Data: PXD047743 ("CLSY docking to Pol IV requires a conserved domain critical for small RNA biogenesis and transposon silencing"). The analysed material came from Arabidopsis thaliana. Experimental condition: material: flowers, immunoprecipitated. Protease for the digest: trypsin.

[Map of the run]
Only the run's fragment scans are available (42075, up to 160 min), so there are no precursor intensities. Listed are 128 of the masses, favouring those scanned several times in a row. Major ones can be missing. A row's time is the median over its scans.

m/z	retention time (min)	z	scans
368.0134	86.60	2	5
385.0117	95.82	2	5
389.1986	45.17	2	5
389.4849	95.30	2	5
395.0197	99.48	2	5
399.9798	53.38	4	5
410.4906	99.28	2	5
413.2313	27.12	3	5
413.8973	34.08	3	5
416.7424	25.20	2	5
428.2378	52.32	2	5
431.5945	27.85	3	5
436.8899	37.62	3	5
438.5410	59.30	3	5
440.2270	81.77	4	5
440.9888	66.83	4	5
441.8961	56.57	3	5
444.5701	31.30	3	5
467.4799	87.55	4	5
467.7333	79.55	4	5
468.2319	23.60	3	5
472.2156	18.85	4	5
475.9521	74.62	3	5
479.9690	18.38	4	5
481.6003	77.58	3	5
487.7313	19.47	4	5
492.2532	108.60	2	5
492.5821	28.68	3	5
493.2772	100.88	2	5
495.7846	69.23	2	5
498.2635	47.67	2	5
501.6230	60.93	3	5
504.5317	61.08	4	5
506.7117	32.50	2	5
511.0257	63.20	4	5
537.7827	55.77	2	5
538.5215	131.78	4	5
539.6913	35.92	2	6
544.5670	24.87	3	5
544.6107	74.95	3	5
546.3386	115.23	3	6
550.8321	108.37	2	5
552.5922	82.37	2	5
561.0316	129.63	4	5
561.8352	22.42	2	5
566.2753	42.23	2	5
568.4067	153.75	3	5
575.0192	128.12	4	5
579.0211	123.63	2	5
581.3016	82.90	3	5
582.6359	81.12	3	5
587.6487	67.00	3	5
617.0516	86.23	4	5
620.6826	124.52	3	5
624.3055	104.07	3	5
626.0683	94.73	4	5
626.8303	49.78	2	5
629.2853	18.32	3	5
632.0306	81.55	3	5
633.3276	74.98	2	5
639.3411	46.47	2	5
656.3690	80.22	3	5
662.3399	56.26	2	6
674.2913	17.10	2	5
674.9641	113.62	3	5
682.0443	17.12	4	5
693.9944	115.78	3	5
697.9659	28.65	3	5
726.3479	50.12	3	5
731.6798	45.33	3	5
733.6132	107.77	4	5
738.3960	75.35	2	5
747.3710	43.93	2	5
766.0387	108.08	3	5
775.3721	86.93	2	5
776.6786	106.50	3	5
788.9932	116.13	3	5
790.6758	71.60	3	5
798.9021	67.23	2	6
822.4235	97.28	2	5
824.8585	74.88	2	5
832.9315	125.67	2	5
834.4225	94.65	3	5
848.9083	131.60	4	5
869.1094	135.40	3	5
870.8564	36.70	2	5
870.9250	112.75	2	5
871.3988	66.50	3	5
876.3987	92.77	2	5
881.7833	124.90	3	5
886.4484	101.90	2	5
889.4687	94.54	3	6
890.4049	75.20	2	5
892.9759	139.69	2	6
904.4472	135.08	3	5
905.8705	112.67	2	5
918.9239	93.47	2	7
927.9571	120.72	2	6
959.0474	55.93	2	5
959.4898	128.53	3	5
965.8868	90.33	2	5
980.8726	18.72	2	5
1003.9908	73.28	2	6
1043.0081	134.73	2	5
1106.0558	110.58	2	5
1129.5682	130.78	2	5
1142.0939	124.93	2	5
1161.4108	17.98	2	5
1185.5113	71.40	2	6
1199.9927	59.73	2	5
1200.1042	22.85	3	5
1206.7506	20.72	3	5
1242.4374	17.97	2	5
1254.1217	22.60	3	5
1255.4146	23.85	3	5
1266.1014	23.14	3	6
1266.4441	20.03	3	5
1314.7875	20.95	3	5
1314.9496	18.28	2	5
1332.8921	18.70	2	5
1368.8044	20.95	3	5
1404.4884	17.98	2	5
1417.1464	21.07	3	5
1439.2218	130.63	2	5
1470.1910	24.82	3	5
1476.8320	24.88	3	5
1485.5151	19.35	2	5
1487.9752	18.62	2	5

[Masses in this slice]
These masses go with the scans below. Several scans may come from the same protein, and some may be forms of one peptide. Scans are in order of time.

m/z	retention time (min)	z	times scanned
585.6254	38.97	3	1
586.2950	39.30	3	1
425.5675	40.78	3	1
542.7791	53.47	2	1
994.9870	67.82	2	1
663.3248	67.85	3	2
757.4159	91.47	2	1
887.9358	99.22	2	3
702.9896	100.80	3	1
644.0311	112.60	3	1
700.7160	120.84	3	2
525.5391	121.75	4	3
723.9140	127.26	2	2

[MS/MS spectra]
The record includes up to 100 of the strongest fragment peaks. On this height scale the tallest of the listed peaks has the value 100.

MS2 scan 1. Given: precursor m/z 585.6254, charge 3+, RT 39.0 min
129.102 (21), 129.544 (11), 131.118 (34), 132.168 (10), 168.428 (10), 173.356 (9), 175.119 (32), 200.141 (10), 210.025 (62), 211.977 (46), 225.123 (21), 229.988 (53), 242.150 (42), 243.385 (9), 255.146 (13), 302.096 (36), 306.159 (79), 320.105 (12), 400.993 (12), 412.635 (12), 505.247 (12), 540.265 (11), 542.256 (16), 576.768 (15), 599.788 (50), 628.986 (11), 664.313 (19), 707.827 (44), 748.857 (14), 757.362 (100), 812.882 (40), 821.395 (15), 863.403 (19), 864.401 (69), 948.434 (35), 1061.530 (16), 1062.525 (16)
Annotated peaks: y1 = 175.12, y7 = 948.43, y9^2 = 599.79, y10^2 = 664.31, y11^2 = 707.83, y12^2 = 757.36, y12^3 = 505.25, y13^2 = 821.40, b2 = 242.15, y12-NH3^2 = 748.86, y13-NH3^2 = 812.88, b2-NH3 = 225.12, b5-NH3 = 540.27
Top hit: LQVSEHLNQC(cam)NKER
Probability: 0.99
From: DNA-directed RNA polymerase IV subunit 1 (NRPD1, Q9LQ02)

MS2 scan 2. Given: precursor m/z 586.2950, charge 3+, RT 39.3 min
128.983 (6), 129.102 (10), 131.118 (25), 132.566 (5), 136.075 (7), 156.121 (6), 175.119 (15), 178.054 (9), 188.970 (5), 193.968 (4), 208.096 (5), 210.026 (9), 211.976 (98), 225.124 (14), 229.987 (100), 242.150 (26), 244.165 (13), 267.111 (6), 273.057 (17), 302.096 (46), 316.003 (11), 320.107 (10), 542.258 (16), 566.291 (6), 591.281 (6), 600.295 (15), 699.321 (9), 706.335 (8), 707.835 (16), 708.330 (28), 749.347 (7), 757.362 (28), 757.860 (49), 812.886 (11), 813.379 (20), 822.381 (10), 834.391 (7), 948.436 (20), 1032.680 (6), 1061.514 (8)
Annotated peaks: y1 = 175.12, y5 = 706.34, y6 = 834.39, y7 = 948.44, y8 = 1061.51, y11^2 = 707.84, y12^2 = 757.36, b2 = 242.15, y9-NH3^2 = 591.28, y11-NH3^2 = 699.32, y13-NH3^2 = 812.89, b2-NH3 = 225.12, y11^2 13C = 708.33, y12^2 13C = 757.86
Top hit: LQVSEHLNQC(cam)NKER via the M+2 peak
Probability: 0.99
From: DNA-directed RNA polymerase IV subunit 1 (NRPD1, Q9LQ02)

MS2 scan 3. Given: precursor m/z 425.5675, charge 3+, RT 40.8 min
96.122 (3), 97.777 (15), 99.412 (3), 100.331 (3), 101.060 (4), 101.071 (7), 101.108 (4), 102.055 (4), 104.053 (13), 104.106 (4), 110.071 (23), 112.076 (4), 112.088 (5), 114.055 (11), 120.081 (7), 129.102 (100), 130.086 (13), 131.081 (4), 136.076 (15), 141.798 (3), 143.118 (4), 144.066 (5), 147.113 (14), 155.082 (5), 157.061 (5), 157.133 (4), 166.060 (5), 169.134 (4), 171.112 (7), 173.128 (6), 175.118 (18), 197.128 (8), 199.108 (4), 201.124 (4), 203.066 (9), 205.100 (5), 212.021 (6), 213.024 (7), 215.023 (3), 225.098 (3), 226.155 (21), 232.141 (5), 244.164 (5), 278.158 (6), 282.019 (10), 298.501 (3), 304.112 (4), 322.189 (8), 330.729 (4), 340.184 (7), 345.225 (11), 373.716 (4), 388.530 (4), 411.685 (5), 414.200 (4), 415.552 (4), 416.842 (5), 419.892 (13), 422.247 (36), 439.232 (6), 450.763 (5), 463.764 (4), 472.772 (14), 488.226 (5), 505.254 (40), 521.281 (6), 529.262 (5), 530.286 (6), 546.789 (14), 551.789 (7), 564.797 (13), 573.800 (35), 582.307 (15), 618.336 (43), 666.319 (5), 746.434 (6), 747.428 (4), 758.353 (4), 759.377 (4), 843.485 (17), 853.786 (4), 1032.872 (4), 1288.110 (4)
Annotated peaks: y1 = 175.12, y3 = 345.23, y4 = 505.25, y5 = 618.34, y6 = 746.43, y6^2 = 373.72, y7 = 843.49, y7^2 = 422.25, y8^2 = 472.77, y9^2 = 530.29, y10^2 = 573.80, b5 = 529.26, y4-NH3 = 488.23, y8-H2O^2 = 463.76, y9-H2O^2 = 521.28, y10-H2O^2 = 564.80, b2-NH3 = 199.11, b4-H2O = 414.20, a1 = 101.11, prec-NH3^3 = 419.89, int(SDT) = 304.11, Imm-R-NH3 = 112.09
Top hit: KSDTPKLC(cam)GLR
Probability: 0.99
From: DNA-directed RNA polymerase IV subunit 1 (NRPD1, Q9LQ02)

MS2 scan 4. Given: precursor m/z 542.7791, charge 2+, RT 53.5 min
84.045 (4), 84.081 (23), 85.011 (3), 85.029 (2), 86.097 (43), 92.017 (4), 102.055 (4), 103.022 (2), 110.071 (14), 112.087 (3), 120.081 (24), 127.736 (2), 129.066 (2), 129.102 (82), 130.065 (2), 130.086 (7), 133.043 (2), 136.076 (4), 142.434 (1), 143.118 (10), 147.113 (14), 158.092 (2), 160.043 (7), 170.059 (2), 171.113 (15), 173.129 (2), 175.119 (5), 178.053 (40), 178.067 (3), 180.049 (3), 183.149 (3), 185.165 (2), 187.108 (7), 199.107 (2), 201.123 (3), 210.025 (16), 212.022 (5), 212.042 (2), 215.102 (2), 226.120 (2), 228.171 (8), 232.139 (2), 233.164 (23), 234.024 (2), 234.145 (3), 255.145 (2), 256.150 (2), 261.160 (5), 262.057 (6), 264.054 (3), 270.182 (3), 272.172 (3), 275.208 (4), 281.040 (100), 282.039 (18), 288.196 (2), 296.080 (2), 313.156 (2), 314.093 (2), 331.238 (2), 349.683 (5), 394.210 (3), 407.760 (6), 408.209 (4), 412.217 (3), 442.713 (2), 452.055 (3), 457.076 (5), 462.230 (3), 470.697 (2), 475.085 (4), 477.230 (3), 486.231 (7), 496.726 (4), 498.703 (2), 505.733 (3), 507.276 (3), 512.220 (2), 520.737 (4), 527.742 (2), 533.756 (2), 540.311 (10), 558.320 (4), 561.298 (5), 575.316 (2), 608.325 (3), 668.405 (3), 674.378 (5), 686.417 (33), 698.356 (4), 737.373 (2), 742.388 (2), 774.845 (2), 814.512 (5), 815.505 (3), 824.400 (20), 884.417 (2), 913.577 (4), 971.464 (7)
Annotated peaks: y1 = 147.11, y2 = 234.15, y4 = 408.21, y5 = 507.28, y6 = 608.33, y7 = 737.37, y8 = 824.40, y9 = 971.46, b2 = 261.16, b4 = 477.23, y1-H2O = 129.10, y1-NH3 = 130.09, a2 = 233.16, Imm-E-H2O = 84.05, Imm-K-NH3 = 84.08, Imm-L/I = 86.10, Imm-E = 102.06, Imm-F = 120.08
Top hit: LFSETVSSSK
Probability: 0.99
From: DNA-directed RNA polymerase IV subunit 1 (NRPD1, Q9LQ02)

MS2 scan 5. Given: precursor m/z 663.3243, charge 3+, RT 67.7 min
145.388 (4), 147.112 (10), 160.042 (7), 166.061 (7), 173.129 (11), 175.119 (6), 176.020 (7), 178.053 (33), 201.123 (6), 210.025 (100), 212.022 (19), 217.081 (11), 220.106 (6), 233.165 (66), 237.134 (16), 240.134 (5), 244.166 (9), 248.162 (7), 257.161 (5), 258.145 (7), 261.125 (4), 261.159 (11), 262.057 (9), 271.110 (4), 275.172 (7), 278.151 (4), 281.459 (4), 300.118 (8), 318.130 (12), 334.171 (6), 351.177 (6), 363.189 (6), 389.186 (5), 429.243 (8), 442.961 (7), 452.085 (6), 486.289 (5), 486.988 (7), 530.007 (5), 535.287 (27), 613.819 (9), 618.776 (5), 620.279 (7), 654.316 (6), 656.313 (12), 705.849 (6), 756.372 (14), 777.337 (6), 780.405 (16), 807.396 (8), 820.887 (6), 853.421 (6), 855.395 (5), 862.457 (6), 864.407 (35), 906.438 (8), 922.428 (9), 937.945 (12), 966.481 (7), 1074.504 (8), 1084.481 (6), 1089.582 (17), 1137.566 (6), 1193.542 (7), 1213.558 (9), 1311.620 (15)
Compared with scan 4, this peptide measures about 903.41 Da heavier. The peaks in common include that scan's b2 and y1. Moved by the same mass: scan 4's y2 to 1137.57 (y10 here), y4 to 1311.62 (y12 here).
Annotated peaks: y1 = 147.11, y2 = 275.17, y4 = 535.29, y7 = 807.40, y8 = 922.43, y10 = 1137.57, y12 = 1311.62, y12^2 = 656.31, y13^2 = 705.85, y14^2 = 756.37, y15^2 = 820.89, y16^2 = 864.41, y17^2 = 937.95, b2 = 261.16, y2-H2O = 257.16, y2-NH3 = 258.15, y16-H2O^2 = 855.40, a2 = 233.17, int(SET-H2O) = 300.12, int(SET) = 318.13
Top hit: LFSETVSSSKDSANPYQK
Probability: 0.99
From: DNA-directed RNA polymerase IV subunit 1 (NRPD1, Q9LQ02)

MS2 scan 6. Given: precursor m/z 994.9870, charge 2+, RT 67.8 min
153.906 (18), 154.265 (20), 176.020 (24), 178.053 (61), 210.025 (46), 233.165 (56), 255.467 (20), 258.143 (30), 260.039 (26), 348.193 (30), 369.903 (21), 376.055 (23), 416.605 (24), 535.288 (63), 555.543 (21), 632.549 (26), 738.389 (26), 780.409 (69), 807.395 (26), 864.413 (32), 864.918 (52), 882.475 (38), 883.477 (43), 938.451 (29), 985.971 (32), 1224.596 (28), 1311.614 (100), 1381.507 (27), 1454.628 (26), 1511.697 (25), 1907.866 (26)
Annotated peaks: y4 = 535.29, y7 = 807.40, y11 = 1224.60, y12 = 1311.61, y16^2 = 864.41, b3 = 348.19, b9 = 938.45, y2-NH3 = 258.14, a2 = 233.17, prec-NH3^2 = 985.97, y16^2 13C = 864.92
Top hit: LFSETVSSSKDSANPYQK via the M+1 peak
Probability: 0.90
From: DNA-directed RNA polymerase IV subunit 1 (NRPD1, Q9LQ02)

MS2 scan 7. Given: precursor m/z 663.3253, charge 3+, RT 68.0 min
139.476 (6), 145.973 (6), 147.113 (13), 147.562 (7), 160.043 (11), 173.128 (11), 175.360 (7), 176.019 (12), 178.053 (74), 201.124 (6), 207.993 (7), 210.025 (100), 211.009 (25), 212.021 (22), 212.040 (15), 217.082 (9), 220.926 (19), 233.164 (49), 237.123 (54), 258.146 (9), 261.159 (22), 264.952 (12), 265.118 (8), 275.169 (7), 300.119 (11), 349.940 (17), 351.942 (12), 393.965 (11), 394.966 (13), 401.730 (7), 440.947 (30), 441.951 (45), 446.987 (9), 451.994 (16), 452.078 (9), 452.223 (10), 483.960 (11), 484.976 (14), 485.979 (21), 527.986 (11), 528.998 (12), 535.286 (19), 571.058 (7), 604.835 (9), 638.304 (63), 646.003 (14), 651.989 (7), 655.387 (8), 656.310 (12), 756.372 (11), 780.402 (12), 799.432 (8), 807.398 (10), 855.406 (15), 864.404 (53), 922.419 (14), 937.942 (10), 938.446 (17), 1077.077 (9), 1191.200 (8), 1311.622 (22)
Same precursor as scan 5 and at about the same time. The peaks in common include that scan's y4, y7, y8, y12, y12^2, y14^2, y16^2 and y17^2.
Annotated peaks: y1 = 147.11, y2 = 275.17, y4 = 535.29, y7 = 807.40, y8 = 922.42, y12 = 1311.62, y12^2 = 656.31, y14^2 = 756.37, y16^2 = 864.40, y17^2 = 937.94, b2 = 261.16, b9 = 938.45, y2-NH3 = 258.15, y16-H2O^2 = 855.41, a2 = 233.16
Top hit: LFSETVSSSKDSANPYQK
Probability: 0.99
From: DNA-directed RNA polymerase IV subunit 1 (NRPD1, Q9LQ02)

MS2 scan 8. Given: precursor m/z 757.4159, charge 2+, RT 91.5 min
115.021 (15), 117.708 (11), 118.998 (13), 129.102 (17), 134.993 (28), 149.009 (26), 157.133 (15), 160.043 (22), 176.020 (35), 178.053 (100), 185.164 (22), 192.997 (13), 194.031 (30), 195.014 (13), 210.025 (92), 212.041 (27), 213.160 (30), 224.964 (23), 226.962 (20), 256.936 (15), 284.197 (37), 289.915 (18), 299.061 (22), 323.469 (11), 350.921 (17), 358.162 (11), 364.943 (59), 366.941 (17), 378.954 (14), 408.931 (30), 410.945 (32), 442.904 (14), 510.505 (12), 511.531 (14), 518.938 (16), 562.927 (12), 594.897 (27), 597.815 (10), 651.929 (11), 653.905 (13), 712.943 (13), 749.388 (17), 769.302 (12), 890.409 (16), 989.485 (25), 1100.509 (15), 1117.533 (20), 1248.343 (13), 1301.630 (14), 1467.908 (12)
Annotated peaks: y8 = 890.41, y9 = 989.49, y10 = 1117.53, b2 = 213.16, b3 = 284.20, y1-H2O = 129.10, y10-NH3 = 1100.51, a2 = 185.16
Top hit: LVAIQVNDLQTGDK
Probability: 0.90
From: DNA-directed RNA polymerase IV subunit 1 (NRPD1, Q9LQ02)

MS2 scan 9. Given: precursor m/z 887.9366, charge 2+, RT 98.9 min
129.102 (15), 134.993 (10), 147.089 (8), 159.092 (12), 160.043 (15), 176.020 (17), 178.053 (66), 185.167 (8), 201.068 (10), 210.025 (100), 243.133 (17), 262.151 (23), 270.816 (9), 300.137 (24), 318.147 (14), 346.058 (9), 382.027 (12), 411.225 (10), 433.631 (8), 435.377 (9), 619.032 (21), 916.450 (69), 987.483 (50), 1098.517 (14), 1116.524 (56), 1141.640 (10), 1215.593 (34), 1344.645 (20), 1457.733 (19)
Annotated peaks: y2 = 262.15, y8 = 916.45, y9 = 987.48, y10 = 1116.52, y11 = 1215.59, y12 = 1344.65, y13 = 1457.73, b3 = 318.15, y10-H2O = 1098.52, b2-H2O = 201.07, b3-H2O = 300.14, int(LE) = 243.13
Top hit: MSVLEVEAPNQVTDSR
Probability: 0.90
From: DNA-directed RNA polymerase IV subunit 1 (NRPD1, Q9LQ02)

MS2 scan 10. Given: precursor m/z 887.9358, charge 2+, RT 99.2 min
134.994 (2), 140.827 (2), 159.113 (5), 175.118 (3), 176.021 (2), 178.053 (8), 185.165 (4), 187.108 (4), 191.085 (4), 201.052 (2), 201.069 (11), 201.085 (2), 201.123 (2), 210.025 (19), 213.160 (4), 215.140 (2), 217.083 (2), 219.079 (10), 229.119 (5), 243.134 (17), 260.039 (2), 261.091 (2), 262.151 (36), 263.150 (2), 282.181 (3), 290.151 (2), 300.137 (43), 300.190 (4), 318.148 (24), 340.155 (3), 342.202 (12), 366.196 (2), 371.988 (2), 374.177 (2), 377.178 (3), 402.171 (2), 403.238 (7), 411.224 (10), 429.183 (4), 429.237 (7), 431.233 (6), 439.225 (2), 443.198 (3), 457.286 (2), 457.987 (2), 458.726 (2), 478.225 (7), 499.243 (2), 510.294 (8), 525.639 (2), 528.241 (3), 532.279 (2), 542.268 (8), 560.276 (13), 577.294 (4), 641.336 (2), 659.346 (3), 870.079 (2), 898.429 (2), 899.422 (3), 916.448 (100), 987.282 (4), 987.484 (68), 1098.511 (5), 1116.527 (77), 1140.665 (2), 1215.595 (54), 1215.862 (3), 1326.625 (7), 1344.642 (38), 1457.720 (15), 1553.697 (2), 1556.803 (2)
The same precursor as scan 9 and at about the same time. Shared peaks include that scan's b3, y2, y8, y9, y10, y11, y12 and y13.
Annotated peaks: y1 = 175.12, y2 = 262.15, y3 = 377.18, y4 = 478.23, y5 = 577.29, y8 = 916.45, y8^2 = 458.73, y9 = 987.48, y10 = 1116.53, y11 = 1215.60, y12 = 1344.64, y13 = 1457.72, y14 = 1556.80, b2 = 219.08, b3 = 318.15, b4 = 431.23, b5 = 560.28, b6 = 659.35, y8-H2O = 898.43, y8-NH3 = 899.42, y10-H2O = 1098.51, y12-H2O = 1326.63, b2-H2O = 201.07, b3-H2O = 300.14, b5-H2O = 542.27, b6-H2O = 641.34, a2 = 191.09, a3 = 290.15, a4 = 403.24, a5 = 532.28, int(SV-CO) = 159.11, int(VL-CO) = 185.17, int(SV) = 187.11, int(EA) = 201.09, int(VT) = 201.12, int(VL) = 213.16, int(LE-CO) = 215.14, int(TD) = 217.08, int(EV) = 229.12, int(LE) = 243.13, int(SVL-H2O) = 282.18, int(SVL) = 300.19, int(VLE) = 342.20, int(SVLE) = 429.24
Top hit: MSVLEVEAPNQVTDSR
Probability: 0.99
From: DNA-directed RNA polymerase IV subunit 1 (NRPD1, Q9LQ02)

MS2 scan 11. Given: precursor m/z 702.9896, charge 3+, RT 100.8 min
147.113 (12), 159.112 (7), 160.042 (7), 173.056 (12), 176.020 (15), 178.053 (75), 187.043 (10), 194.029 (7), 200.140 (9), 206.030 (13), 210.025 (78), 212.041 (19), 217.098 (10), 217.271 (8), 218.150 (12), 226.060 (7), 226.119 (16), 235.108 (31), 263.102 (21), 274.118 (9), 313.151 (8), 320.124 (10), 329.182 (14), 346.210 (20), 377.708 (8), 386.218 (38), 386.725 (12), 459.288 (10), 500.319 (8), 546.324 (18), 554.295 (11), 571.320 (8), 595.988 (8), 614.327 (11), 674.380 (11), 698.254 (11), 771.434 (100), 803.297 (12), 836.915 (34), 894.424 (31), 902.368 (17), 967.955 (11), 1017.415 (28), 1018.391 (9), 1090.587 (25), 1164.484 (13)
Annotated peaks: y1 = 147.11, y2 = 218.15, y3 = 346.21, y4 = 459.29, y5 = 546.32, y6 = 674.38, y7 = 771.43, y7^2 = 386.22, y10 = 1090.59, y11^2 = 614.33, y15^2 = 836.92, y16^2 = 894.42, y17^2 = 967.96, b2 = 173.06, b3 = 320.12, y2-H2O = 200.14, y3-NH3 = 329.18, y7-NH3^2 = 377.71, int(PQ) = 226.12, int(DF-CO) = 235.11, int(DF) = 263.10, int(PQS) = 313.15, int(PQSIQ) = 554.30
Top hit: GDFDGDC(cam)LHGYVPQSIQAK
Probability: 0.99
From: DNA-directed RNA polymerase IV subunit 1 (NRPD1, Q9LQ02)

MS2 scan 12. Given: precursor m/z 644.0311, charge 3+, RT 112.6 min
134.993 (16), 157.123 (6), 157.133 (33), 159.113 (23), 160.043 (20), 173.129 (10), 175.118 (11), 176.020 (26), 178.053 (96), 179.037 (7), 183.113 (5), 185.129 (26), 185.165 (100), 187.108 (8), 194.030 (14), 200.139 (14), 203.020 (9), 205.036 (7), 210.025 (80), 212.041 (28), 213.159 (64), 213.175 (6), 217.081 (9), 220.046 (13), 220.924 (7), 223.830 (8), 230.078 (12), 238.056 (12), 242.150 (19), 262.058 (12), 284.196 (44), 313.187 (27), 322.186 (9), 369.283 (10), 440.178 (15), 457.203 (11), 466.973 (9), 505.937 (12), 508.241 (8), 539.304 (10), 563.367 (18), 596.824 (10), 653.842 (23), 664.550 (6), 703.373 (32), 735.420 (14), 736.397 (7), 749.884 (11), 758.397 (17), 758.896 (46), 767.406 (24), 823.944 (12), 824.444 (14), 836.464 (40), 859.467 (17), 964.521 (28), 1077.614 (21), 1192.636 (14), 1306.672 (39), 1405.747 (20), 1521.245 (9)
Relative to scan 8, this peptide measures about 416.25 Da heavier. Recurring here: scan 8's b2 and b3. Moved by the same mass: scan 8's y8 to 1306.67 (y11 here), y9 to 1405.75 (y12 here).
Annotated peaks: y1 = 175.12, y2 = 322.19, y4 = 563.37, y6 = 735.42, y7 = 836.46, y8 = 964.52, y9 = 1077.61, y9^2 = 539.30, y10 = 1192.64, y10^2 = 596.82, y11 = 1306.67, y11^2 = 653.84, y12 = 1405.75, y12^2 = 703.37, y13^2 = 767.41, y14^2 = 823.94, y15^2 = 859.47, b2 = 213.16, b3 = 284.20, y13-H2O^2 = 758.40, y13-NH3^2 = 758.90, a2 = 185.17, int(AI-CO) = 157.13, int(AI) = 185.13, int(ND) = 230.08, int(IQ) = 242.15, int(AIQ) = 313.19, int(QVND) = 457.20, y14^2 13C = 824.44
Top hit: LVAIQVNDLQTGDKIFR
Probability: 0.99
From: DNA-directed RNA polymerase IV subunit 1 (NRPD1, Q9LQ02)

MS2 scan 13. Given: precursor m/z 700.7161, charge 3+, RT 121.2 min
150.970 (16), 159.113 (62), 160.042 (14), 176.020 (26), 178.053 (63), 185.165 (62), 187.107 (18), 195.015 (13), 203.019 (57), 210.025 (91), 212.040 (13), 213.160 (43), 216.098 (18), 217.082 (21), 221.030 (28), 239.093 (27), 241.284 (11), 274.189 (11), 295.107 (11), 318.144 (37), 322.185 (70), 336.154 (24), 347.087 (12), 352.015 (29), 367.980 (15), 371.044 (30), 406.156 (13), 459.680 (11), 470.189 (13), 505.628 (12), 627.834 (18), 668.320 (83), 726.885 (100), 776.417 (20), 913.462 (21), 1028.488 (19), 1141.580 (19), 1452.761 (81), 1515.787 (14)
Annotated peaks: y2 = 274.19, y7 = 913.46, y8 = 1028.49, y9 = 1141.58, y10^2 = 627.83, y12 = 1452.76, y12^2 = 726.89, y13^2 = 776.42, b2 = 213.16, a2 = 185.17, int(TSF-H2O) = 318.14, int(TSF) = 336.15
Top hit: LVTSFVPTLLDNKEMHVR via the M+1 peak
Probability: 0.90
From: DNA-directed RNA polymerase IV subunit 1 (NRPD1, Q9LQ02)

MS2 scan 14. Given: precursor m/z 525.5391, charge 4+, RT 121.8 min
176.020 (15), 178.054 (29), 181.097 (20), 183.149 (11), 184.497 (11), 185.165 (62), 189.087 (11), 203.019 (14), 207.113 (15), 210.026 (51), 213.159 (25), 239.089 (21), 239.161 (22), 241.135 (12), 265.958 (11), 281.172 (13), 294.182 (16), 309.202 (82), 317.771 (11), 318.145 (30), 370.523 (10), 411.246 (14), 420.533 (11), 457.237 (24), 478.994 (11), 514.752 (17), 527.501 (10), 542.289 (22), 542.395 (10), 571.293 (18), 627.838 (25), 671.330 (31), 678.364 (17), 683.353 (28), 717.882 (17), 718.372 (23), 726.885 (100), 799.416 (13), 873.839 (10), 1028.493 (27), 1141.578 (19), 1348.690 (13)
Annotated peaks: y3 = 411.25, y4 = 542.29, y5 = 671.33, y6 = 799.42, y7^2 = 457.24, y8 = 1028.49, y8^2 = 514.75, y9 = 1141.58, y9^2 = 571.29, y10^2 = 627.84, y11^2 = 678.36, y12^2 = 726.89, b2 = 213.16, y12-H2O^2 = 717.88, y12-NH3^2 = 718.37, a2 = 185.17, int(TS) = 189.09
Top hit: LVTSFVPTLLDNKEMHVR
Probability: 0.99
From: DNA-directed RNA polymerase IV subunit 1 (NRPD1, Q9LQ02)

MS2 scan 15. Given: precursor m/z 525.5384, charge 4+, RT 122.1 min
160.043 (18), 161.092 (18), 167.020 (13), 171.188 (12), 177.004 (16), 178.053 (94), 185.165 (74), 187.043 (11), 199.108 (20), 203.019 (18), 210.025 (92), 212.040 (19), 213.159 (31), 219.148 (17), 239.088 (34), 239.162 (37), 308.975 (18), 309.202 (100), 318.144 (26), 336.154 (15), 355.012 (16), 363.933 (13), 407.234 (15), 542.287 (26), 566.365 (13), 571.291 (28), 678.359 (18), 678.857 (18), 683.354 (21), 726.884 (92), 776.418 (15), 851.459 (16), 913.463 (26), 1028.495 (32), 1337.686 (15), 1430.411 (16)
Same precursor as scan 14 and at about the same time. Shared peaks include that scan's b2, y4, y8, y9^2, y11^2 and y12^2.
Annotated peaks: y4 = 542.29, y7 = 913.46, y8 = 1028.50, y9^2 = 571.29, y11^2 = 678.36, y12^2 = 726.88, y13^2 = 776.42, b2 = 213.16, y11-H2O = 1337.69, a2 = 185.17, int(TSF-H2O) = 318.14, int(TSF) = 336.15, y11^2 13C = 678.86
Top hit: LVTSFVPTLLDNKEMHVR
Probability: 0.90
From: DNA-directed RNA polymerase IV subunit 1 (NRPD1, Q9LQ02)

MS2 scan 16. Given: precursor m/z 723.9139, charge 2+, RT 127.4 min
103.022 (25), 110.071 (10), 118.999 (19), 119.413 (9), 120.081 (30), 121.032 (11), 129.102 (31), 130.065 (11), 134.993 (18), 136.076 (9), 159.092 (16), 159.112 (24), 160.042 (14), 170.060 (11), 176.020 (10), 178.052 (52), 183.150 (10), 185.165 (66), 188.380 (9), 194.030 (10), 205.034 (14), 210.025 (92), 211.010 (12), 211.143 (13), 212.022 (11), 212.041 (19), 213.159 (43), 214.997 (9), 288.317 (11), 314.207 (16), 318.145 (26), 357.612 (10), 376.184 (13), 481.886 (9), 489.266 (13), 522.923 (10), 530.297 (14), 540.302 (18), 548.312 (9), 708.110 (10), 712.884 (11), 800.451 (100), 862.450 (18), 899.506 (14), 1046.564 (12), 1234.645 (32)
Compared with scan 14, the neutral mass is about 652.31 Da lighter. Recurring here: scan 14's b2. Moved by the same mass: scan 14's y8 to 376.18 (y3 here), y9 to 489.27 (y4 here).
Annotated peaks: y3 = 376.18, y4 = 489.27, y7 = 800.45, y8 = 899.51, y11 = 1234.65, b2 = 213.16, b3 = 314.21, b5 = 548.31, y1-H2O = 129.10, b5-H2O = 530.30, a2 = 185.17, int(PTLLD) = 540.30, Imm-F = 120.08
Top hit: LVTSFVPTLLDNK
Probability: 0.99
From: DNA-directed RNA polymerase IV subunit 1 (NRPD1, Q9LQ02)

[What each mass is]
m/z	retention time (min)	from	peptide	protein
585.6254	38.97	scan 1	LQVSEHLNQC(cam)NKER	NRPD1
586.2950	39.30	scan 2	LQVSEHLNQC(cam)NKER via the M+2 peak	NRPD1
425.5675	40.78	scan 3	KSDTPKLC(cam)GLR	NRPD1
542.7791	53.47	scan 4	LFSETVSSSK	NRPD1
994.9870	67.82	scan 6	LFSETVSSSKDSANPYQK via the M+1 peak	NRPD1
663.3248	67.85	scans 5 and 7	LFSETVSSSKDSANPYQK	NRPD1
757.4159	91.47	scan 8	LVAIQVNDLQTGDK	NRPD1
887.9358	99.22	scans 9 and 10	MSVLEVEAPNQVTDSR	NRPD1
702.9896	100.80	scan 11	GDFDGDC(cam)LHGYVPQSIQAK	NRPD1
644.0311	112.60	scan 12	LVAIQVNDLQTGDKIFR	NRPD1
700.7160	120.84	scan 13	LVTSFVPTLLDNKEMHVR via the M+1 peak	NRPD1
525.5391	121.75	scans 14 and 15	LVTSFVPTLLDNKEMHVR	NRPD1
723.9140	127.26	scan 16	LVTSFVPTLLDNK	NRPD1

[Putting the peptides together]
- Scans 1, 2, 3, 4, 5, 6, 7, 8, 9, 10, 11, 12, 13, 14, 15 and 16: 10 peptides of DNA-directed RNA polymerase IV subunit 1 (NRPD1, Q9LQ02). These scans cover residues 31-46, 279-307, 347-378, 383-399 and 446-464 of its 1453 residues.